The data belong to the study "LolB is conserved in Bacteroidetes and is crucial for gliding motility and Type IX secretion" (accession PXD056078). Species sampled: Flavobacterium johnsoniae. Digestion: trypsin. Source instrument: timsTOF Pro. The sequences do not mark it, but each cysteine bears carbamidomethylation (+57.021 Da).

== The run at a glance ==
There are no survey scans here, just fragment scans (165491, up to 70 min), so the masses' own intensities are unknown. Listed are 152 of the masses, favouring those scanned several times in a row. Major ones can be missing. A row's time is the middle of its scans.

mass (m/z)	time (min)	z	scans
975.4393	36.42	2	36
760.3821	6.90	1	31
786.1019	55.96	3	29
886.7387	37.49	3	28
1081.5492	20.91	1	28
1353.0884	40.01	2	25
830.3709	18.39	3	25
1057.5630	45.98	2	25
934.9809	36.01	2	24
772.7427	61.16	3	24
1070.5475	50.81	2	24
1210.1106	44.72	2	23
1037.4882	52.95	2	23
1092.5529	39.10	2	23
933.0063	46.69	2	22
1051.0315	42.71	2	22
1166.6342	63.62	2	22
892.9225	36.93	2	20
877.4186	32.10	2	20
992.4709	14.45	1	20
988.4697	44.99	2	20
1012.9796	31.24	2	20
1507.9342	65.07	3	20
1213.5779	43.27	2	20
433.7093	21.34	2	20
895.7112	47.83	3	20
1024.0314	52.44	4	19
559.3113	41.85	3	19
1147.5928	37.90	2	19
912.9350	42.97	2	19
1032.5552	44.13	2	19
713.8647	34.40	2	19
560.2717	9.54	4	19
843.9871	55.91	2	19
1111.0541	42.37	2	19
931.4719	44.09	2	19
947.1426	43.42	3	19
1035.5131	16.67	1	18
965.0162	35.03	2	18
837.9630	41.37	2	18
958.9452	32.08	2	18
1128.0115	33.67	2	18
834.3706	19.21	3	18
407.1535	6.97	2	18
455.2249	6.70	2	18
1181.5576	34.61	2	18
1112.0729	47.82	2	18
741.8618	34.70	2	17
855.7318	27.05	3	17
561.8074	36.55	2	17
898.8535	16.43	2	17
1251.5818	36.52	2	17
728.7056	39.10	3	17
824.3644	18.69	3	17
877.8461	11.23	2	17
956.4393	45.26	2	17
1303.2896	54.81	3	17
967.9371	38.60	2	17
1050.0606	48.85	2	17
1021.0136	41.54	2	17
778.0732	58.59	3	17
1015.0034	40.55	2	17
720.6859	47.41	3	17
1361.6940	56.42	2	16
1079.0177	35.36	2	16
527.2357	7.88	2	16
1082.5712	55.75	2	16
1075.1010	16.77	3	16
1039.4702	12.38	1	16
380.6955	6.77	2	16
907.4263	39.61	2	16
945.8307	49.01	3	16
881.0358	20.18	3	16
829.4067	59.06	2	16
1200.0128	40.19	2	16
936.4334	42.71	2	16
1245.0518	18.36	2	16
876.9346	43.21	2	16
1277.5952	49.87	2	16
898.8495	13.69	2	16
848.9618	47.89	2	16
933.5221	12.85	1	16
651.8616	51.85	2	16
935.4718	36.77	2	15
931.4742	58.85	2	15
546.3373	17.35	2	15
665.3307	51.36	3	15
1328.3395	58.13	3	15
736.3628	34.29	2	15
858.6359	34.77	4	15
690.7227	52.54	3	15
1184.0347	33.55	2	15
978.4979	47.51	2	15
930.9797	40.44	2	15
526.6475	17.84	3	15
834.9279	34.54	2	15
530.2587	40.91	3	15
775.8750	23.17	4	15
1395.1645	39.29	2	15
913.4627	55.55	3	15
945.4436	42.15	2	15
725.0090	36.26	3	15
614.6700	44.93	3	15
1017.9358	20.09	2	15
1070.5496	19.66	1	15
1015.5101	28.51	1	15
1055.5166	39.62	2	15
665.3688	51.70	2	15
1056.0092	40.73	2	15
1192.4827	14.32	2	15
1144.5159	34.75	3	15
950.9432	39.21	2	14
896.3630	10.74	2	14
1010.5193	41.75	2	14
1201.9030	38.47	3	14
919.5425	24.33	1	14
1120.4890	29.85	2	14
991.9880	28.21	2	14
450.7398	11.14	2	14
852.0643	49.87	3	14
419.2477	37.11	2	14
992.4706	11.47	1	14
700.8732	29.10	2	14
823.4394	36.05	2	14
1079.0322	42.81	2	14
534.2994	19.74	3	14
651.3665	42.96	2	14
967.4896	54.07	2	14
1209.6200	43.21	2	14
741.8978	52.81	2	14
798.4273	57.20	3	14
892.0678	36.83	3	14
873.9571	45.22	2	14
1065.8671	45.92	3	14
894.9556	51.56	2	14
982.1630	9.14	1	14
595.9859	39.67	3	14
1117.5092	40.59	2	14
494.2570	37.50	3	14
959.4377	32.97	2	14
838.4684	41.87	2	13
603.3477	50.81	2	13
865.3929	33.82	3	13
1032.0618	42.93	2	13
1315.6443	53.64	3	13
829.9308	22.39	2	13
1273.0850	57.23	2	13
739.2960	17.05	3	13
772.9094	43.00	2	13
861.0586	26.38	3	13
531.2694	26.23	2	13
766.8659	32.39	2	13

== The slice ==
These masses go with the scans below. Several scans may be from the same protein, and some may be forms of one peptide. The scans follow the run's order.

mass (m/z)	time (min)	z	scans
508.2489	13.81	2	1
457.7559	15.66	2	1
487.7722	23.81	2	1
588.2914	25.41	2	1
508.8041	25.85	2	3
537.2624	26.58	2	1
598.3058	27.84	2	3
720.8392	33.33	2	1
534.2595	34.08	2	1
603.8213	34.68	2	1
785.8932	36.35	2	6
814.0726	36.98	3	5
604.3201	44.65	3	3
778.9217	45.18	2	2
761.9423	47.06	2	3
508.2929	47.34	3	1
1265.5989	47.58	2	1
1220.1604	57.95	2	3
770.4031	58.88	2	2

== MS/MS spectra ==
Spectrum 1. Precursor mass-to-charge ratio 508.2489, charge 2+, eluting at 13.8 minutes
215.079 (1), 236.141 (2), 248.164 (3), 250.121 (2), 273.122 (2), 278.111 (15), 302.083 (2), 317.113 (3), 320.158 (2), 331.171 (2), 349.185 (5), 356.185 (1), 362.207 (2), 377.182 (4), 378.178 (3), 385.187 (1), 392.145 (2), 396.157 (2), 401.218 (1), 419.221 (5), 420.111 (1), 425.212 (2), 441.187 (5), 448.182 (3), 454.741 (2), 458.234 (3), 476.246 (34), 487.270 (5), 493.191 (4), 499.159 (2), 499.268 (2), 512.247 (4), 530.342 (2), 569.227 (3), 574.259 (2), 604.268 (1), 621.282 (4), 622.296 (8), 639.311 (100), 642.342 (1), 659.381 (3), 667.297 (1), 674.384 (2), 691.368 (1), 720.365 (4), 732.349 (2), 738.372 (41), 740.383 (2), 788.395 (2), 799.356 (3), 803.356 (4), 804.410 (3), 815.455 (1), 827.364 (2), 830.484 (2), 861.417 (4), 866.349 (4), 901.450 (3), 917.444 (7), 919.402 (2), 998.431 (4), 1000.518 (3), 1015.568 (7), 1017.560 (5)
Top candidate: GGYVYGGNTK (confidence 99%)
Protein: BatB-like protein (Fjoh_0720, A5FM12)
Fragment matches: {"248.16": "y2", "362.21": "y3", "419.22": "y4", "476.25": "y5", "639.31": "y6", "320.16": "y6(2+)", "738.37": "y7", "901.45": "y8", "278.11": "b3", "377.18": "b4", "401.22": "y4-18", "458.23": "y5-18", "720.37": "y7-18", "250.12": "a3", "349.19": "a4"}

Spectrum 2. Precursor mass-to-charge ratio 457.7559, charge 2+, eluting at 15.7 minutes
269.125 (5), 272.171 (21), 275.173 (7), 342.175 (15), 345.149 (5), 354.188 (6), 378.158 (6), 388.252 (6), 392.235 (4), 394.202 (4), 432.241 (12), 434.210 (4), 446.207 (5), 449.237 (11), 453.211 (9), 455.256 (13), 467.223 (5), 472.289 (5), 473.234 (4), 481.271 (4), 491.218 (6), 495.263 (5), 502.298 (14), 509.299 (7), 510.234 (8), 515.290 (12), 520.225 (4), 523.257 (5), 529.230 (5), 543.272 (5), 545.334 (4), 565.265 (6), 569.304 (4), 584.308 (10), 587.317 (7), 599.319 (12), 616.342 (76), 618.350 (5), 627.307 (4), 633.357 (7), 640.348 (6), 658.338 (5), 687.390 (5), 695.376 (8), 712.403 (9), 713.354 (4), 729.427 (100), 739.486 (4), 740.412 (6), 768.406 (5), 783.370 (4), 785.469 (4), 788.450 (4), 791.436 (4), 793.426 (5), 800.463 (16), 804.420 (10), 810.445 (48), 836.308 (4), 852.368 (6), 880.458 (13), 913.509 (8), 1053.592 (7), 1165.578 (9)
Top candidate: NALNNIQK (confidence 99%)
Protein: BatB-like protein (Fjoh_0720, A5FM12)
Fragment matches: {"275.17": "y2", "388.25": "y3", "502.30": "y4", "616.34": "y5", "729.43": "y6", "800.46": "y7", "640.35": "b6", "768.41": "b7", "599.32": "y5-17", "712.40": "y6-17", "510.23": "b5-17", "449.24": "parent-17(2+)", "342.18": "LNN internal"}

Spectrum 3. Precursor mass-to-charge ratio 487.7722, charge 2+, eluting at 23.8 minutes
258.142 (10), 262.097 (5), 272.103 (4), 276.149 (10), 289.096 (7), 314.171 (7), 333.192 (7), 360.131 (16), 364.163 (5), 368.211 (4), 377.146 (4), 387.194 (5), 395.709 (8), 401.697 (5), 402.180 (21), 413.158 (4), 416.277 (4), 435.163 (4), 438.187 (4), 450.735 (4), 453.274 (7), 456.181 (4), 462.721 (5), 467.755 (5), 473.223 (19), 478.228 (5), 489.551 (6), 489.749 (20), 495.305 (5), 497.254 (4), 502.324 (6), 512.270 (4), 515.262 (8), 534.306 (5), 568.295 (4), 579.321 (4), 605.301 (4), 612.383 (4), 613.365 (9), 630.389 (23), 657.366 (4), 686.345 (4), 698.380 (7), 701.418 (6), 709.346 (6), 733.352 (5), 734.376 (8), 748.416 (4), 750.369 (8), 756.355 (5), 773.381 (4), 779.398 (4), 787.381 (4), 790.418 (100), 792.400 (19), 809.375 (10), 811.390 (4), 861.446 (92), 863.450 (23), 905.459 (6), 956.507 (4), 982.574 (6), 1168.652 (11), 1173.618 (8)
Top candidate: LACQLIEK (confidence 99%)
Protein: Pyrimidine operon attenuation protein / uracil phosphoribosyltransferase (SAMN05444388_10216, A0A1M5IAZ9)
Fragment matches: {"502.32": "y4", "630.39": "y5", "790.42": "y6", "395.71": "y6(2+)", "861.45": "y7", "473.22": "b4", "258.14": "y2-18", "612.38": "y5-18", "613.37": "y5-17", "773.38": "y6-17", "387.19": "y6-17(2+)", "568.30": "b5-18", "811.39": "b7-17", "289.10": "CQ internal", "402.18": "CQL internal"}

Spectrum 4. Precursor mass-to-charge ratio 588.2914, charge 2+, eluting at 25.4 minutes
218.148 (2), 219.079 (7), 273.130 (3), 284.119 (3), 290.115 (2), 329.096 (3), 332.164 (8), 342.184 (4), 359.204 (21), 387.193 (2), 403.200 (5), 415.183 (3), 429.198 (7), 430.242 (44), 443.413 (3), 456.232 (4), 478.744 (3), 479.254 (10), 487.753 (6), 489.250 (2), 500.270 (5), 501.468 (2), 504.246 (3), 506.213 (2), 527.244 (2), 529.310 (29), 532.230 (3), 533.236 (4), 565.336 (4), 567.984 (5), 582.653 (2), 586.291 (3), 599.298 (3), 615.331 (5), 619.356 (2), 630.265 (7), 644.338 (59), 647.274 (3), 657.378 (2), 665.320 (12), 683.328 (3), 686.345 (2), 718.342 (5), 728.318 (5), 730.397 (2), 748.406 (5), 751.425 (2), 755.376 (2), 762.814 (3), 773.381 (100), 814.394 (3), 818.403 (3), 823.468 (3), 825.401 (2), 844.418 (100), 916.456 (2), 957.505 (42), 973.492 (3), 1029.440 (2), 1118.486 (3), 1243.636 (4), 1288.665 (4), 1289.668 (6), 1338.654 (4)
Top candidate: SMLAEDVAPSR (confidence 99%)
Protein: BatB-like protein (Fjoh_0720, A5FM12)
Fragment matches: {"359.20": "y3", "430.24": "y4", "529.31": "y5", "644.34": "y6", "773.38": "y7", "387.19": "y7(2+)", "844.42": "y8", "957.51": "y9", "479.25": "y9(2+)", "219.08": "b2", "332.16": "b3", "403.20": "b4", "647.27": "b6", "755.38": "y7-18", "415.18": "AEDV internal", "429.20": "LAED internal"}

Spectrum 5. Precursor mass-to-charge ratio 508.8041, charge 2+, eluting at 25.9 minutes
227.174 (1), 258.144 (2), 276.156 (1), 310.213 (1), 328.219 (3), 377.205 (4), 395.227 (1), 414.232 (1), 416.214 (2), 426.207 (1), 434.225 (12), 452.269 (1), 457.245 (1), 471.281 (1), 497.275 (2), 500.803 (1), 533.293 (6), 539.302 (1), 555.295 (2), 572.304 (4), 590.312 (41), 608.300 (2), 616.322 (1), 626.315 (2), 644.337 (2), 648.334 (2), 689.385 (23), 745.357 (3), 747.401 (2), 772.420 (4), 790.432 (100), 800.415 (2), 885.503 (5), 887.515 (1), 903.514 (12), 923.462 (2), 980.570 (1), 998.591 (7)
Top candidate: IITVGVGTEK (confidence 99%)
Protein: BatB-like protein (Fjoh_0720, A5FM12)
Fragment matches: {"276.16": "y2", "377.21": "y3", "434.23": "y4", "533.29": "y5", "590.31": "y6", "689.39": "y7", "790.43": "y8", "903.51": "y9", "227.17": "b2", "328.22": "b3", "258.14": "y2-18", "416.21": "y4-18", "572.30": "y6-18", "772.42": "y8-18", "885.50": "y9-18", "310.21": "b3-18"}

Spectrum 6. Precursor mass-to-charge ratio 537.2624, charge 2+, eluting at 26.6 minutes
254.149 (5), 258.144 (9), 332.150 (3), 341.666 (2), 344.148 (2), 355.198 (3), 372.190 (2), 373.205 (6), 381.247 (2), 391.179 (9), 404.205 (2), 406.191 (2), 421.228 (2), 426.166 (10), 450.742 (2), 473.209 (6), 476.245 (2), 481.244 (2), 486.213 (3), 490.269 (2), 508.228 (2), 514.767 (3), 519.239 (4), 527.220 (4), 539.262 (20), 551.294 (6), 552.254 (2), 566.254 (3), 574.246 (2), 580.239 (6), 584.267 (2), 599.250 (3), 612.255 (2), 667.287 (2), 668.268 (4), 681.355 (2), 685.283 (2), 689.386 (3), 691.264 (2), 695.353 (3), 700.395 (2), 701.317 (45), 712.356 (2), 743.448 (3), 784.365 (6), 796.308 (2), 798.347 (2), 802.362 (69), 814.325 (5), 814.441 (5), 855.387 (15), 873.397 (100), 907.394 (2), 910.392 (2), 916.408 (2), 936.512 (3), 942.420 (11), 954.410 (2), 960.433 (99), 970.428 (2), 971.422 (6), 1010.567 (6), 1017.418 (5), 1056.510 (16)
Top candidate: LSATYFDEK (confidence 99%)
Protein: BatB-like protein (Fjoh_0720, A5FM12)
Fragment matches: {"391.18": "y3", "701.32": "y5", "802.36": "y6", "873.40": "y7", "960.43": "y8", "373.21": "b4", "258.14": "y2-18", "784.37": "y6-18", "855.39": "y7-18", "942.42": "y8-18", "254.15": "b3-18", "355.20": "b4-18", "426.17": "YFD internal"}

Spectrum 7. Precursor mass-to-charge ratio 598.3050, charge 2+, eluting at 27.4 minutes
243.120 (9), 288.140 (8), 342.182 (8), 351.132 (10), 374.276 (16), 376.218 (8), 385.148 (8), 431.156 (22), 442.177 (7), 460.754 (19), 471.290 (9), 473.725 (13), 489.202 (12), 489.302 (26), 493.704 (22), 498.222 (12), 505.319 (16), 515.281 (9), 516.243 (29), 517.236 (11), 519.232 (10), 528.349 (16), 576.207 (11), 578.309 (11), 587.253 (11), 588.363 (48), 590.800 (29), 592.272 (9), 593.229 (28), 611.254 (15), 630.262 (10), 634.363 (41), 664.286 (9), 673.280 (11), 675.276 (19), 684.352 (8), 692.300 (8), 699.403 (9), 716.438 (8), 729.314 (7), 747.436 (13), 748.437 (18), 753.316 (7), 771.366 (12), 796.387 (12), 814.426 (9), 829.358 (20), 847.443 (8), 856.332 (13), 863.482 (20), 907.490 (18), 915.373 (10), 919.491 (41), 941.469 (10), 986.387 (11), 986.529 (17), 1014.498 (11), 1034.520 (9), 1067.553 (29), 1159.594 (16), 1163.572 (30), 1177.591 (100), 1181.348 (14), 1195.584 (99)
Top candidate: EFGDLEMVKK (confidence 50%); or EFGDIEMVKK (confidence 50%)
Protein: BatB-like protein (Fjoh_0720, A5FM12)
Fragment matches (top candidate): {"374.28": "y3", "505.32": "y4", "634.36": "y5", "747.44": "y6", "919.49": "y8", "431.16": "b4-18", "673.28": "b6-18", "516.24": "b9-18(2+)"}

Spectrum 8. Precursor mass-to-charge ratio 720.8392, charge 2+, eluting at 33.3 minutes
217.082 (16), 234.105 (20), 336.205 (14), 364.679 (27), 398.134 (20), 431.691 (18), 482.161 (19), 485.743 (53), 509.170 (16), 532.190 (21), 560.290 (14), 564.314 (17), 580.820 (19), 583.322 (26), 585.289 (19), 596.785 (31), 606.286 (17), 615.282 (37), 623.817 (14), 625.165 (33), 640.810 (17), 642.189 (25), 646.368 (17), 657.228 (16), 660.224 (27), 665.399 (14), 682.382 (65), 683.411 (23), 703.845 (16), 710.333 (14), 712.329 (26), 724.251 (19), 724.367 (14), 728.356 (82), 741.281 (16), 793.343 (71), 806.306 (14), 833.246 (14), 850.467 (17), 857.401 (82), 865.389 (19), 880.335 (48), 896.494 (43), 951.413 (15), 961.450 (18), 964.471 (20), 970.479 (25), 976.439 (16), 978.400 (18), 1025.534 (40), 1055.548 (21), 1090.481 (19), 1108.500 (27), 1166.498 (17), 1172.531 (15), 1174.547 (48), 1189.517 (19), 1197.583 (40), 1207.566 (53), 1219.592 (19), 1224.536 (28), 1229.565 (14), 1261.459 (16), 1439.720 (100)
Top candidate: ENDGEDVVHLVTN (confidence 99%)
Protein: Pyrimidine operon attenuation protein / uracil phosphoribosyltransferase (SAMN05444388_10216, A0A1M5IAZ9)
Fragment matches: {"583.32": "y5", "682.38": "y6", "896.49": "y8", "1025.53": "y9", "1197.58": "y11", "660.22": "b6", "1108.50": "b10", "1207.57": "b11", "217.08": "y2-17", "398.13": "b4-18", "741.28": "b7-18", "978.40": "b9-17", "1090.48": "b10-18", "712.33": "parent-17(2+)", "336.21": "VVH internal"}

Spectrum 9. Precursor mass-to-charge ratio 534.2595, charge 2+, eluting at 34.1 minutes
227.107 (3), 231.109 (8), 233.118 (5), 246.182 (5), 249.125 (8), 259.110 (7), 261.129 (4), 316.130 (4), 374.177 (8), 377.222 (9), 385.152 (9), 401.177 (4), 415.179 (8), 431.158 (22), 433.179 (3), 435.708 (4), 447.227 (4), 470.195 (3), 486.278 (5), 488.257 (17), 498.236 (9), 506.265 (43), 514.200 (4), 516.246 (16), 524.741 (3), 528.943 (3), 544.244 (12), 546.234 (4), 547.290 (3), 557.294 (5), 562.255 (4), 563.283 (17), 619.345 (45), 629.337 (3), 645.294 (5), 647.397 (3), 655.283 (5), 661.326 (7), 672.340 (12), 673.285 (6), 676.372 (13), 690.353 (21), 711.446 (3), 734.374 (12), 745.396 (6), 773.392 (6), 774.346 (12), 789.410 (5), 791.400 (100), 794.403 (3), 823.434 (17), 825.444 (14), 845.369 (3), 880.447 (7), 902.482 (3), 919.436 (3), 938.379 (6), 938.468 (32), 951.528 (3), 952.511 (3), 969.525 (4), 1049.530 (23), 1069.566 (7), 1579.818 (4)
Top candidate: EFGDLEMVK (confidence 50%); or EFGDIEMVK (confidence 50%)
Protein: BatB-like protein (Fjoh_0720, A5FM12)
Fragment matches (top candidate): {"246.18": "y2", "377.22": "y3", "506.27": "y4", "619.35": "y5", "734.37": "y6", "791.40": "y7", "938.47": "y8", "562.26": "b5", "488.26": "y4-18", "773.39": "y7-18", "259.11": "b2-18", "316.13": "b3-18", "431.16": "b4-18", "544.24": "b5-18", "673.29": "b6-18", "249.13": "a2", "374.18": "LEM internal"}

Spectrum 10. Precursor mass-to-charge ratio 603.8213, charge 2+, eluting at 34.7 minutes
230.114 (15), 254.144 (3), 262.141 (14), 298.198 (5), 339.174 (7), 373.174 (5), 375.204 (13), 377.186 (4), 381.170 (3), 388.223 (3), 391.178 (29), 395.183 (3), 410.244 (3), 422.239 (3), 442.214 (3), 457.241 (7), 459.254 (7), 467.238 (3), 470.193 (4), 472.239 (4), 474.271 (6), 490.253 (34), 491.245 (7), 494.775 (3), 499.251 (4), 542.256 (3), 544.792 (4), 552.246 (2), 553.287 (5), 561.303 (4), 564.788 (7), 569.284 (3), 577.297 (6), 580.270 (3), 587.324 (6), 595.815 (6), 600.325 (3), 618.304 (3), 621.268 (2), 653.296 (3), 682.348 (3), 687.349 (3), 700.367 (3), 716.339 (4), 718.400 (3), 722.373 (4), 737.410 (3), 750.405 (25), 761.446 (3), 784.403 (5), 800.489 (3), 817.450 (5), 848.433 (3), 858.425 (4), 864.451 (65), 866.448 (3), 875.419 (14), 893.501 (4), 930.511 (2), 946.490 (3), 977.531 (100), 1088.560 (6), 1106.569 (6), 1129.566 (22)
Top candidate: TQINFIVEDK (confidence 99%)
Protein: Pyrimidine operon attenuation protein / uracil phosphoribosyltransferase (SAMN05444388_10216, A0A1M5IAZ9)
Fragment matches: {"262.14": "y2", "391.18": "y3", "490.25": "y4", "750.41": "y6", "864.45": "y7", "977.53": "y8", "230.11": "b2", "457.24": "b4", "373.17": "y3-18", "472.24": "y4-18", "1088.56": "y9-17", "544.79": "y9-17(2+)", "700.37": "b6-17", "375.20": "INF internal", "474.27": "NFIV internal"}

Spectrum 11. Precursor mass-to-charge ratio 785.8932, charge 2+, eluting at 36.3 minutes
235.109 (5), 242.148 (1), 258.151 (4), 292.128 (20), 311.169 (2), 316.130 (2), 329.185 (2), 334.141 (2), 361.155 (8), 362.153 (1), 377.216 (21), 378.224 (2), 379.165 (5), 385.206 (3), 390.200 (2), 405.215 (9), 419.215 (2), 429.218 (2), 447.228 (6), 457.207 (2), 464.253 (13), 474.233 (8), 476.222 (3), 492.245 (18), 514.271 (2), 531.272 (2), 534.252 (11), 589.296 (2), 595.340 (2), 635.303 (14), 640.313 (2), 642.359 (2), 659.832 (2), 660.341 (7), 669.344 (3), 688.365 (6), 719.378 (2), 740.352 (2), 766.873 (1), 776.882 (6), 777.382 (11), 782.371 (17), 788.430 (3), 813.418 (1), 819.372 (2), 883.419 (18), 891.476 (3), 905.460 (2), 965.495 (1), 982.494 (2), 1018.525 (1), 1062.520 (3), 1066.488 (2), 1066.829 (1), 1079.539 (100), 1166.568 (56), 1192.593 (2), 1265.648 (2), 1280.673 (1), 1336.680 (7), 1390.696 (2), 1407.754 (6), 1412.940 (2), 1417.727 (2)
Top candidate: none found

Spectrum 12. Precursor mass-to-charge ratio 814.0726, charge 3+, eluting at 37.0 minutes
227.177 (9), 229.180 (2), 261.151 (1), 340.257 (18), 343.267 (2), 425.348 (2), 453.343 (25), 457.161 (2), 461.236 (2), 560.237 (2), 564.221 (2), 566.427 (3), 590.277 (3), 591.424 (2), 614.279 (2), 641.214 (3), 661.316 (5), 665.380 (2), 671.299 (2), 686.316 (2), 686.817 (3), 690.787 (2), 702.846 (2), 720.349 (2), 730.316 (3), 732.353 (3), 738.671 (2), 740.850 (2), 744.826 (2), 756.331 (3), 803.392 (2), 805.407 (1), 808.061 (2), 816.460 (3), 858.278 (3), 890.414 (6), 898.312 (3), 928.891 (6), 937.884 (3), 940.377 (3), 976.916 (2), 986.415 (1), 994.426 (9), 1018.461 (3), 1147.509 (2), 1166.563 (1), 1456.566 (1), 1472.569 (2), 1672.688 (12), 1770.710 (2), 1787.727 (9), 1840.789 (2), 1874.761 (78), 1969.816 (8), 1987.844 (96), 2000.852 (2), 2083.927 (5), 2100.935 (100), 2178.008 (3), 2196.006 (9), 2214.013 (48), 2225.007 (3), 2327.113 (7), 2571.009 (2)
Top candidate: LLILISDGEDHSEGASAAAEEANK (confidence 99%)
Protein: BatB-like protein (Fjoh_0720, A5FM12)
Fragment matches: {"261.15": "y2", "461.24": "y4", "590.28": "y5", "661.32": "y6", "732.35": "y7", "803.39": "y8", "890.41": "y9", "1147.51": "y12", "686.32": "y14(2+)", "1672.69": "y17", "1787.73": "y18", "1874.76": "y19", "937.88": "y19(2+)", "1987.84": "y20", "994.43": "y20(2+)", "2100.94": "y21", "2214.01": "y22", "738.67": "y22(3+)", "2327.11": "y23", "227.18": "b2", "340.26": "b3", "453.34": "b4", "566.43": "b5", "1770.71": "y18-17", "928.89": "y19-18(2+)", "1969.82": "y20-18", "2083.93": "y21-17", "2196.01": "y22-18", "702.85": "b13-18(2+)", "425.35": "a4", "808.06": "parent-18(3+)"}

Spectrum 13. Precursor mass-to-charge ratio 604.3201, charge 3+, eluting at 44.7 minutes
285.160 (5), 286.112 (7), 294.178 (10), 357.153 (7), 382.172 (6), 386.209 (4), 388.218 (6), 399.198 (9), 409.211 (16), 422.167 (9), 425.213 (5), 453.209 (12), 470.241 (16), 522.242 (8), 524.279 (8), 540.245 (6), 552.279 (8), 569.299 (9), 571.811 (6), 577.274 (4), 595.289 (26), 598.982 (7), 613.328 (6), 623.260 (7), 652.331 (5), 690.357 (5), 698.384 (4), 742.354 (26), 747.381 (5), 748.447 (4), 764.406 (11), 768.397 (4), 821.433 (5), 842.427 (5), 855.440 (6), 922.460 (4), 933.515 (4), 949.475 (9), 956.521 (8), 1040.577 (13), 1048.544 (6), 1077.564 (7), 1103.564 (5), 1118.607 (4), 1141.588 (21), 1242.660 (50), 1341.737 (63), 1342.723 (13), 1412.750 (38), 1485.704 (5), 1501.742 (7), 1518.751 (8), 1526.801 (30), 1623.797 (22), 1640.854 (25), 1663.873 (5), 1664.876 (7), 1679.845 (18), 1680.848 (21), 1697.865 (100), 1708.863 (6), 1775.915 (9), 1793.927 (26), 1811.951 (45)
Top candidate: no reliable match

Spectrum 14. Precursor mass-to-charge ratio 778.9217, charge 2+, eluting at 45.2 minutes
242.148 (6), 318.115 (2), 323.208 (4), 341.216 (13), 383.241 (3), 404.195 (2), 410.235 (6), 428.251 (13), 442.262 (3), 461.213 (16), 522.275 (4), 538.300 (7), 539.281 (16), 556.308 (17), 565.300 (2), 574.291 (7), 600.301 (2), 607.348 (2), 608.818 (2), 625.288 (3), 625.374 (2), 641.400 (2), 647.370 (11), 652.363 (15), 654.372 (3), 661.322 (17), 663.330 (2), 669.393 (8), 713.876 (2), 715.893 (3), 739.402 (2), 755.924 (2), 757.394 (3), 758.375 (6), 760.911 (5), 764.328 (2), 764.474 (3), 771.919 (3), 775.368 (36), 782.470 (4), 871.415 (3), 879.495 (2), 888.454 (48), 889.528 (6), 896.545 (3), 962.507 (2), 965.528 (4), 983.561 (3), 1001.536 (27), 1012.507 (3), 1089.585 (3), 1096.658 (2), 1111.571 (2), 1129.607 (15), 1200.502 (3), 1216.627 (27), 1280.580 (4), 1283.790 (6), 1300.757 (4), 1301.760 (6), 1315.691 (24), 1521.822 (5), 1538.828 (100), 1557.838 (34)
Top candidate: QLVSQIINSLGNDR (confidence 99%)
Protein: BatB-like protein (Fjoh_0720, A5FM12)
Fragment matches: {"404.20": "y3", "461.21": "y4", "574.29": "y5", "661.32": "y6", "775.37": "y7", "888.45": "y8", "1001.54": "y9", "1129.61": "y10", "565.30": "y10(2+)", "1216.63": "y11", "608.82": "y11(2+)", "1315.69": "y12", "242.15": "b2", "341.22": "b3", "428.25": "b4", "556.31": "b5", "669.39": "b6", "782.47": "b7", "983.56": "b9", "1096.66": "b10", "871.42": "y8-17", "1111.57": "y10-18", "600.30": "y11-17(2+)", "323.21": "b3-18", "410.24": "b4-18", "538.30": "b5-18", "539.28": "b5-17", "652.36": "b6-17", "764.47": "b7-18", "879.50": "b8-17", "965.53": "b9-18", "641.40": "a6", "442.26": "SQII internal"}

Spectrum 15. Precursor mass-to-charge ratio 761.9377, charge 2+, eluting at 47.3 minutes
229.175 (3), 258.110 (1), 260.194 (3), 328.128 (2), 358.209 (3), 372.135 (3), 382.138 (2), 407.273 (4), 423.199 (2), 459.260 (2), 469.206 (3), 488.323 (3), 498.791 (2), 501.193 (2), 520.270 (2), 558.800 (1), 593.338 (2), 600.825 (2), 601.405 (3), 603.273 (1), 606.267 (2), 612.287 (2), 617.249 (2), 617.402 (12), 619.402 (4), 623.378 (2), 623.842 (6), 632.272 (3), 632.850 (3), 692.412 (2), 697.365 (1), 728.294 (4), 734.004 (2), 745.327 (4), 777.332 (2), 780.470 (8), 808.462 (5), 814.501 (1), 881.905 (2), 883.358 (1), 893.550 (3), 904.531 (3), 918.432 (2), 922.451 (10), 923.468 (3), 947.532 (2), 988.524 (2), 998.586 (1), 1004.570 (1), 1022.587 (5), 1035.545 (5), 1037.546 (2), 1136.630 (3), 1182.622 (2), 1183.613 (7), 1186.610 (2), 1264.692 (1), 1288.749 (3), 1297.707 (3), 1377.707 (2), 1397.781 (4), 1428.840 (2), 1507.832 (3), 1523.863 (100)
Top candidate: KVIFIDDVLFTGR (confidence 90%)
Protein: Pyrimidine operon attenuation protein / uracil phosphoribosyltransferase (SAMN05444388_10216, A0A1M5IAZ9)
Fragment matches: {"593.34": "y5", "692.41": "y6", "922.45": "y8", "1035.55": "y9", "1182.62": "y10", "488.32": "b4", "601.41": "b5"}
Another precursor seems to contribute: MEQNELYPIFLK, 2+, precursor 762.89. Ions: y2 260.19, y5 617.40, y7 893.55, y8 1022.59, y9 1136.63, y10 1264.69

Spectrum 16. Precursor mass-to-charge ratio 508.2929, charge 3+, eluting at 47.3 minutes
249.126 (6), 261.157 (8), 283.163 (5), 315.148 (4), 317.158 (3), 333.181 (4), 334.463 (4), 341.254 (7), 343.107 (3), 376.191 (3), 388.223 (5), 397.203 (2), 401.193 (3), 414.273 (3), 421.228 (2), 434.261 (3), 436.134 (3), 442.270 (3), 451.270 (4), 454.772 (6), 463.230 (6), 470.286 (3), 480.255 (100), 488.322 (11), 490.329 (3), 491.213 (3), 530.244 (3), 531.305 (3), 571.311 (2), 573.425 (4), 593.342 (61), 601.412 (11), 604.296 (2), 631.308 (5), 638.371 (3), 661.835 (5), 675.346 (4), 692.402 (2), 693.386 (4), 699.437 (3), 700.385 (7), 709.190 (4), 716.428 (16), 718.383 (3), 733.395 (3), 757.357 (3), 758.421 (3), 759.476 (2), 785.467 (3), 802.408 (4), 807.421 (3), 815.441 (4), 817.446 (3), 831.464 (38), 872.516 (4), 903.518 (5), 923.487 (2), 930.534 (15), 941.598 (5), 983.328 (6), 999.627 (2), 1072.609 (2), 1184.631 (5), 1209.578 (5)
The same neutral mass as scan 15, in a different charge state and at about the same time. Recurring here: that scan's b4, b5, y5 and y6.
Top candidate: KVIFIDDVLFTGR (confidence 99%)
Protein: Pyrimidine operon attenuation protein / uracil phosphoribosyltransferase (SAMN05444388_10216, A0A1M5IAZ9)
Fragment matches: {"480.26": "y4", "593.34": "y5", "692.40": "y6", "807.42": "y7", "341.25": "b3", "488.32": "b4", "601.41": "b5", "716.43": "b6", "831.46": "b7", "930.53": "b8", "463.23": "y4-17", "261.16": "IF internal", "491.21": "FIDD internal"}

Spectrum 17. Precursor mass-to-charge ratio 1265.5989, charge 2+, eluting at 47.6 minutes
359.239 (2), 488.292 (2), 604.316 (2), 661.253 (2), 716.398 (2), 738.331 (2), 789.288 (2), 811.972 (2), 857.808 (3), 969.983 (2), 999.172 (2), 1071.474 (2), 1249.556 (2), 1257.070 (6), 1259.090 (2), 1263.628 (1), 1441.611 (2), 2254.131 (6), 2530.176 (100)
Top candidate: MFLQSMSPDMVSSQGTSLDEAIR (confidence 90%)
Protein: BatB-like protein (Fjoh_0720, A5FM12)
Fragment matches: {"359.24": "y3", "488.29": "y4", "716.40": "y6", "1263.63": "y12", "738.33": "b6", "1441.61": "b13", "1249.56": "b11-18", "1257.07": "parent-17(2+)", "2530.18": "parent"}

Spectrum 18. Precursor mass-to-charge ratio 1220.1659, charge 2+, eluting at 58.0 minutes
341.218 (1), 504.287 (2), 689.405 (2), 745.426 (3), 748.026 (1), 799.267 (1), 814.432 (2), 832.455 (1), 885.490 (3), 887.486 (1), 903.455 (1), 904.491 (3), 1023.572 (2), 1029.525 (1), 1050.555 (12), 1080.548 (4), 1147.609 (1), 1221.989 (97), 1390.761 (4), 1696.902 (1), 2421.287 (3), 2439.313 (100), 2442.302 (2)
Top candidate: IGIVAYAGSAFPVLPITSDYSVAK (confidence 60%)
Protein: BatB-like protein (Fjoh_0720, A5FM12), if the peptide is right
Fragment matches: {"1080.55": "y10", "745.43": "b8", "832.46": "b9", "1050.56": "b11", "1147.61": "b12", "903.46": "y18-17(2+)", "814.43": "b9-18", "885.49": "b10-18", "2439.31": "parent"}

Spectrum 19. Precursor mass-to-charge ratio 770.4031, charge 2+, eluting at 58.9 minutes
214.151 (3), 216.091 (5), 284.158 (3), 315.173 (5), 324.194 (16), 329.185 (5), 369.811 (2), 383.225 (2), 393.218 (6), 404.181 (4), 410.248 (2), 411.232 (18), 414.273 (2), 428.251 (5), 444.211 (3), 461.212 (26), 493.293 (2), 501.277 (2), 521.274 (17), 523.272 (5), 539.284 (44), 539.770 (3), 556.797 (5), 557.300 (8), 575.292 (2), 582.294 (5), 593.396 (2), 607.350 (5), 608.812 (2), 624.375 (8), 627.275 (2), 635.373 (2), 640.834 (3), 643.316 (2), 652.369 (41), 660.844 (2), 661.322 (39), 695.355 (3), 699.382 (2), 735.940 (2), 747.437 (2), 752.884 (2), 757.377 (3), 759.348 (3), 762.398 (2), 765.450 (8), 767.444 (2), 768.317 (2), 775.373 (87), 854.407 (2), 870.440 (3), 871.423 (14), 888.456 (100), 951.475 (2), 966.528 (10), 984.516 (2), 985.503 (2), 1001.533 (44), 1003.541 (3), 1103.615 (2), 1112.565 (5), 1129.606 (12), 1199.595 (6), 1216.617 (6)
Relative to scan 14, the neutral mass is about 17.04 Da lighter. The peaks in common include scan 14's y4, y6, y7, y8, y9, y10, y11 and y11(2+). Shifted by that mass: that scan's b5 to 539.28, b6 to 652.37, b7 to 765.45, b9 to 966.53.
Top candidate: (-17.03)-QLVSQIINSLGNDR (confidence 90%)
Protein: BatB-like protein (Fjoh_0720, A5FM12)
Fragment matches: {"404.18": "y3", "461.21": "y4", "661.32": "y6", "775.37": "y7", "888.46": "y8", "1001.53": "y9", "501.28": "y9(2+)", "1129.61": "y10", "1216.62": "y11", "608.81": "y11(2+)", "324.19": "b3", "411.23": "b4", "539.28": "b5", "652.37": "b6", "765.45": "b7", "966.53": "b9", "643.32": "y6-18", "870.44": "y8-18", "871.42": "y8-17", "984.52": "y9-17", "1112.57": "y10-17", "556.80": "y10-17(2+)", "1199.60": "y11-17", "393.22": "b4-18", "521.27": "b5-18", "747.44": "b7-18", "624.38": "a6", "329.19": "SQI internal", "428.25": "LVSQ internal"}

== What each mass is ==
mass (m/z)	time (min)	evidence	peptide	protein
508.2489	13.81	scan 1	GGYVYGGNTK	BatB-like protein (A5FM12)
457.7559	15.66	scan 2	NALNNIQK	BatB-like protein (A5FM12)
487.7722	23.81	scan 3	LACQLIEK	Pyrimidine operon attenuation protein / uracil phosphoribosyltransferase (A0A1M5IAZ9)
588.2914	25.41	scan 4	SMLAEDVAPSR	BatB-like protein (A5FM12)
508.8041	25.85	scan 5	IITVGVGTEK	BatB-like protein (A5FM12)
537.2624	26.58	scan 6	LSATYFDEK	BatB-like protein (A5FM12)
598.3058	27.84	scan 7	EFGDLEMVKK (I or L uncertain)	BatB-like protein (A5FM12)
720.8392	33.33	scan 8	ENDGEDVVHLVTN	Pyrimidine operon attenuation protein / uracil phosphoribosyltransferase (A0A1M5IAZ9)
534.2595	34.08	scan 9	EFGDLEMVK (I or L uncertain)	BatB-like protein (A5FM12)
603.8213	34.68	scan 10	TQINFIVEDK	Pyrimidine operon attenuation protein / uracil phosphoribosyltransferase (A0A1M5IAZ9)
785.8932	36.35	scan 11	not assigned	-
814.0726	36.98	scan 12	LLILISDGEDHSEGASAAAEEANK	BatB-like protein (A5FM12)
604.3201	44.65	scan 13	not assigned	-
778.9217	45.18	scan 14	QLVSQIINSLGNDR	BatB-like protein (A5FM12)
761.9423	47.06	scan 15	KVIFIDDVLFTGR	Pyrimidine operon attenuation protein / uracil phosphoribosyltransferase (A0A1M5IAZ9)
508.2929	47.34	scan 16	KVIFIDDVLFTGR	Pyrimidine operon attenuation protein / uracil phosphoribosyltransferase (A0A1M5IAZ9)
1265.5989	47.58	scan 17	MFLQSMSPDMVSSQGTSLDEAIR	BatB-like protein (A5FM12)
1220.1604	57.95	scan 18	IGIVAYAGSAFPVLPITSDYSVAK (uncertain)	BatB-like protein (A5FM12), if the peptide is right
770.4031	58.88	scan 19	(-17.03)-QLVSQIINSLGNDR	BatB-like protein (A5FM12)

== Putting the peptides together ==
- Scans 1, 2, 4, 5, 6, 7, 9, 12, 14, 17 and 19: 10 peptides of BatB-like protein (Fjoh_0720, A5FM12). These scans cover residues 35-44, 100-110, 116-129, 154-185, 191-214, 219-228, 270-279 and 287-294 of its 344 residues. Scan 18 may belong here too.
- Scans 3, 8, 10, 15 and 16: 4 peptides of Pyrimidine operon attenuation protein / uracil phosphoribosyltransferase (SAMN05444388_10216, A0A1M5IAZ9). These scans cover residues 69-76, 138-160 and 217-229 of its 229 residues.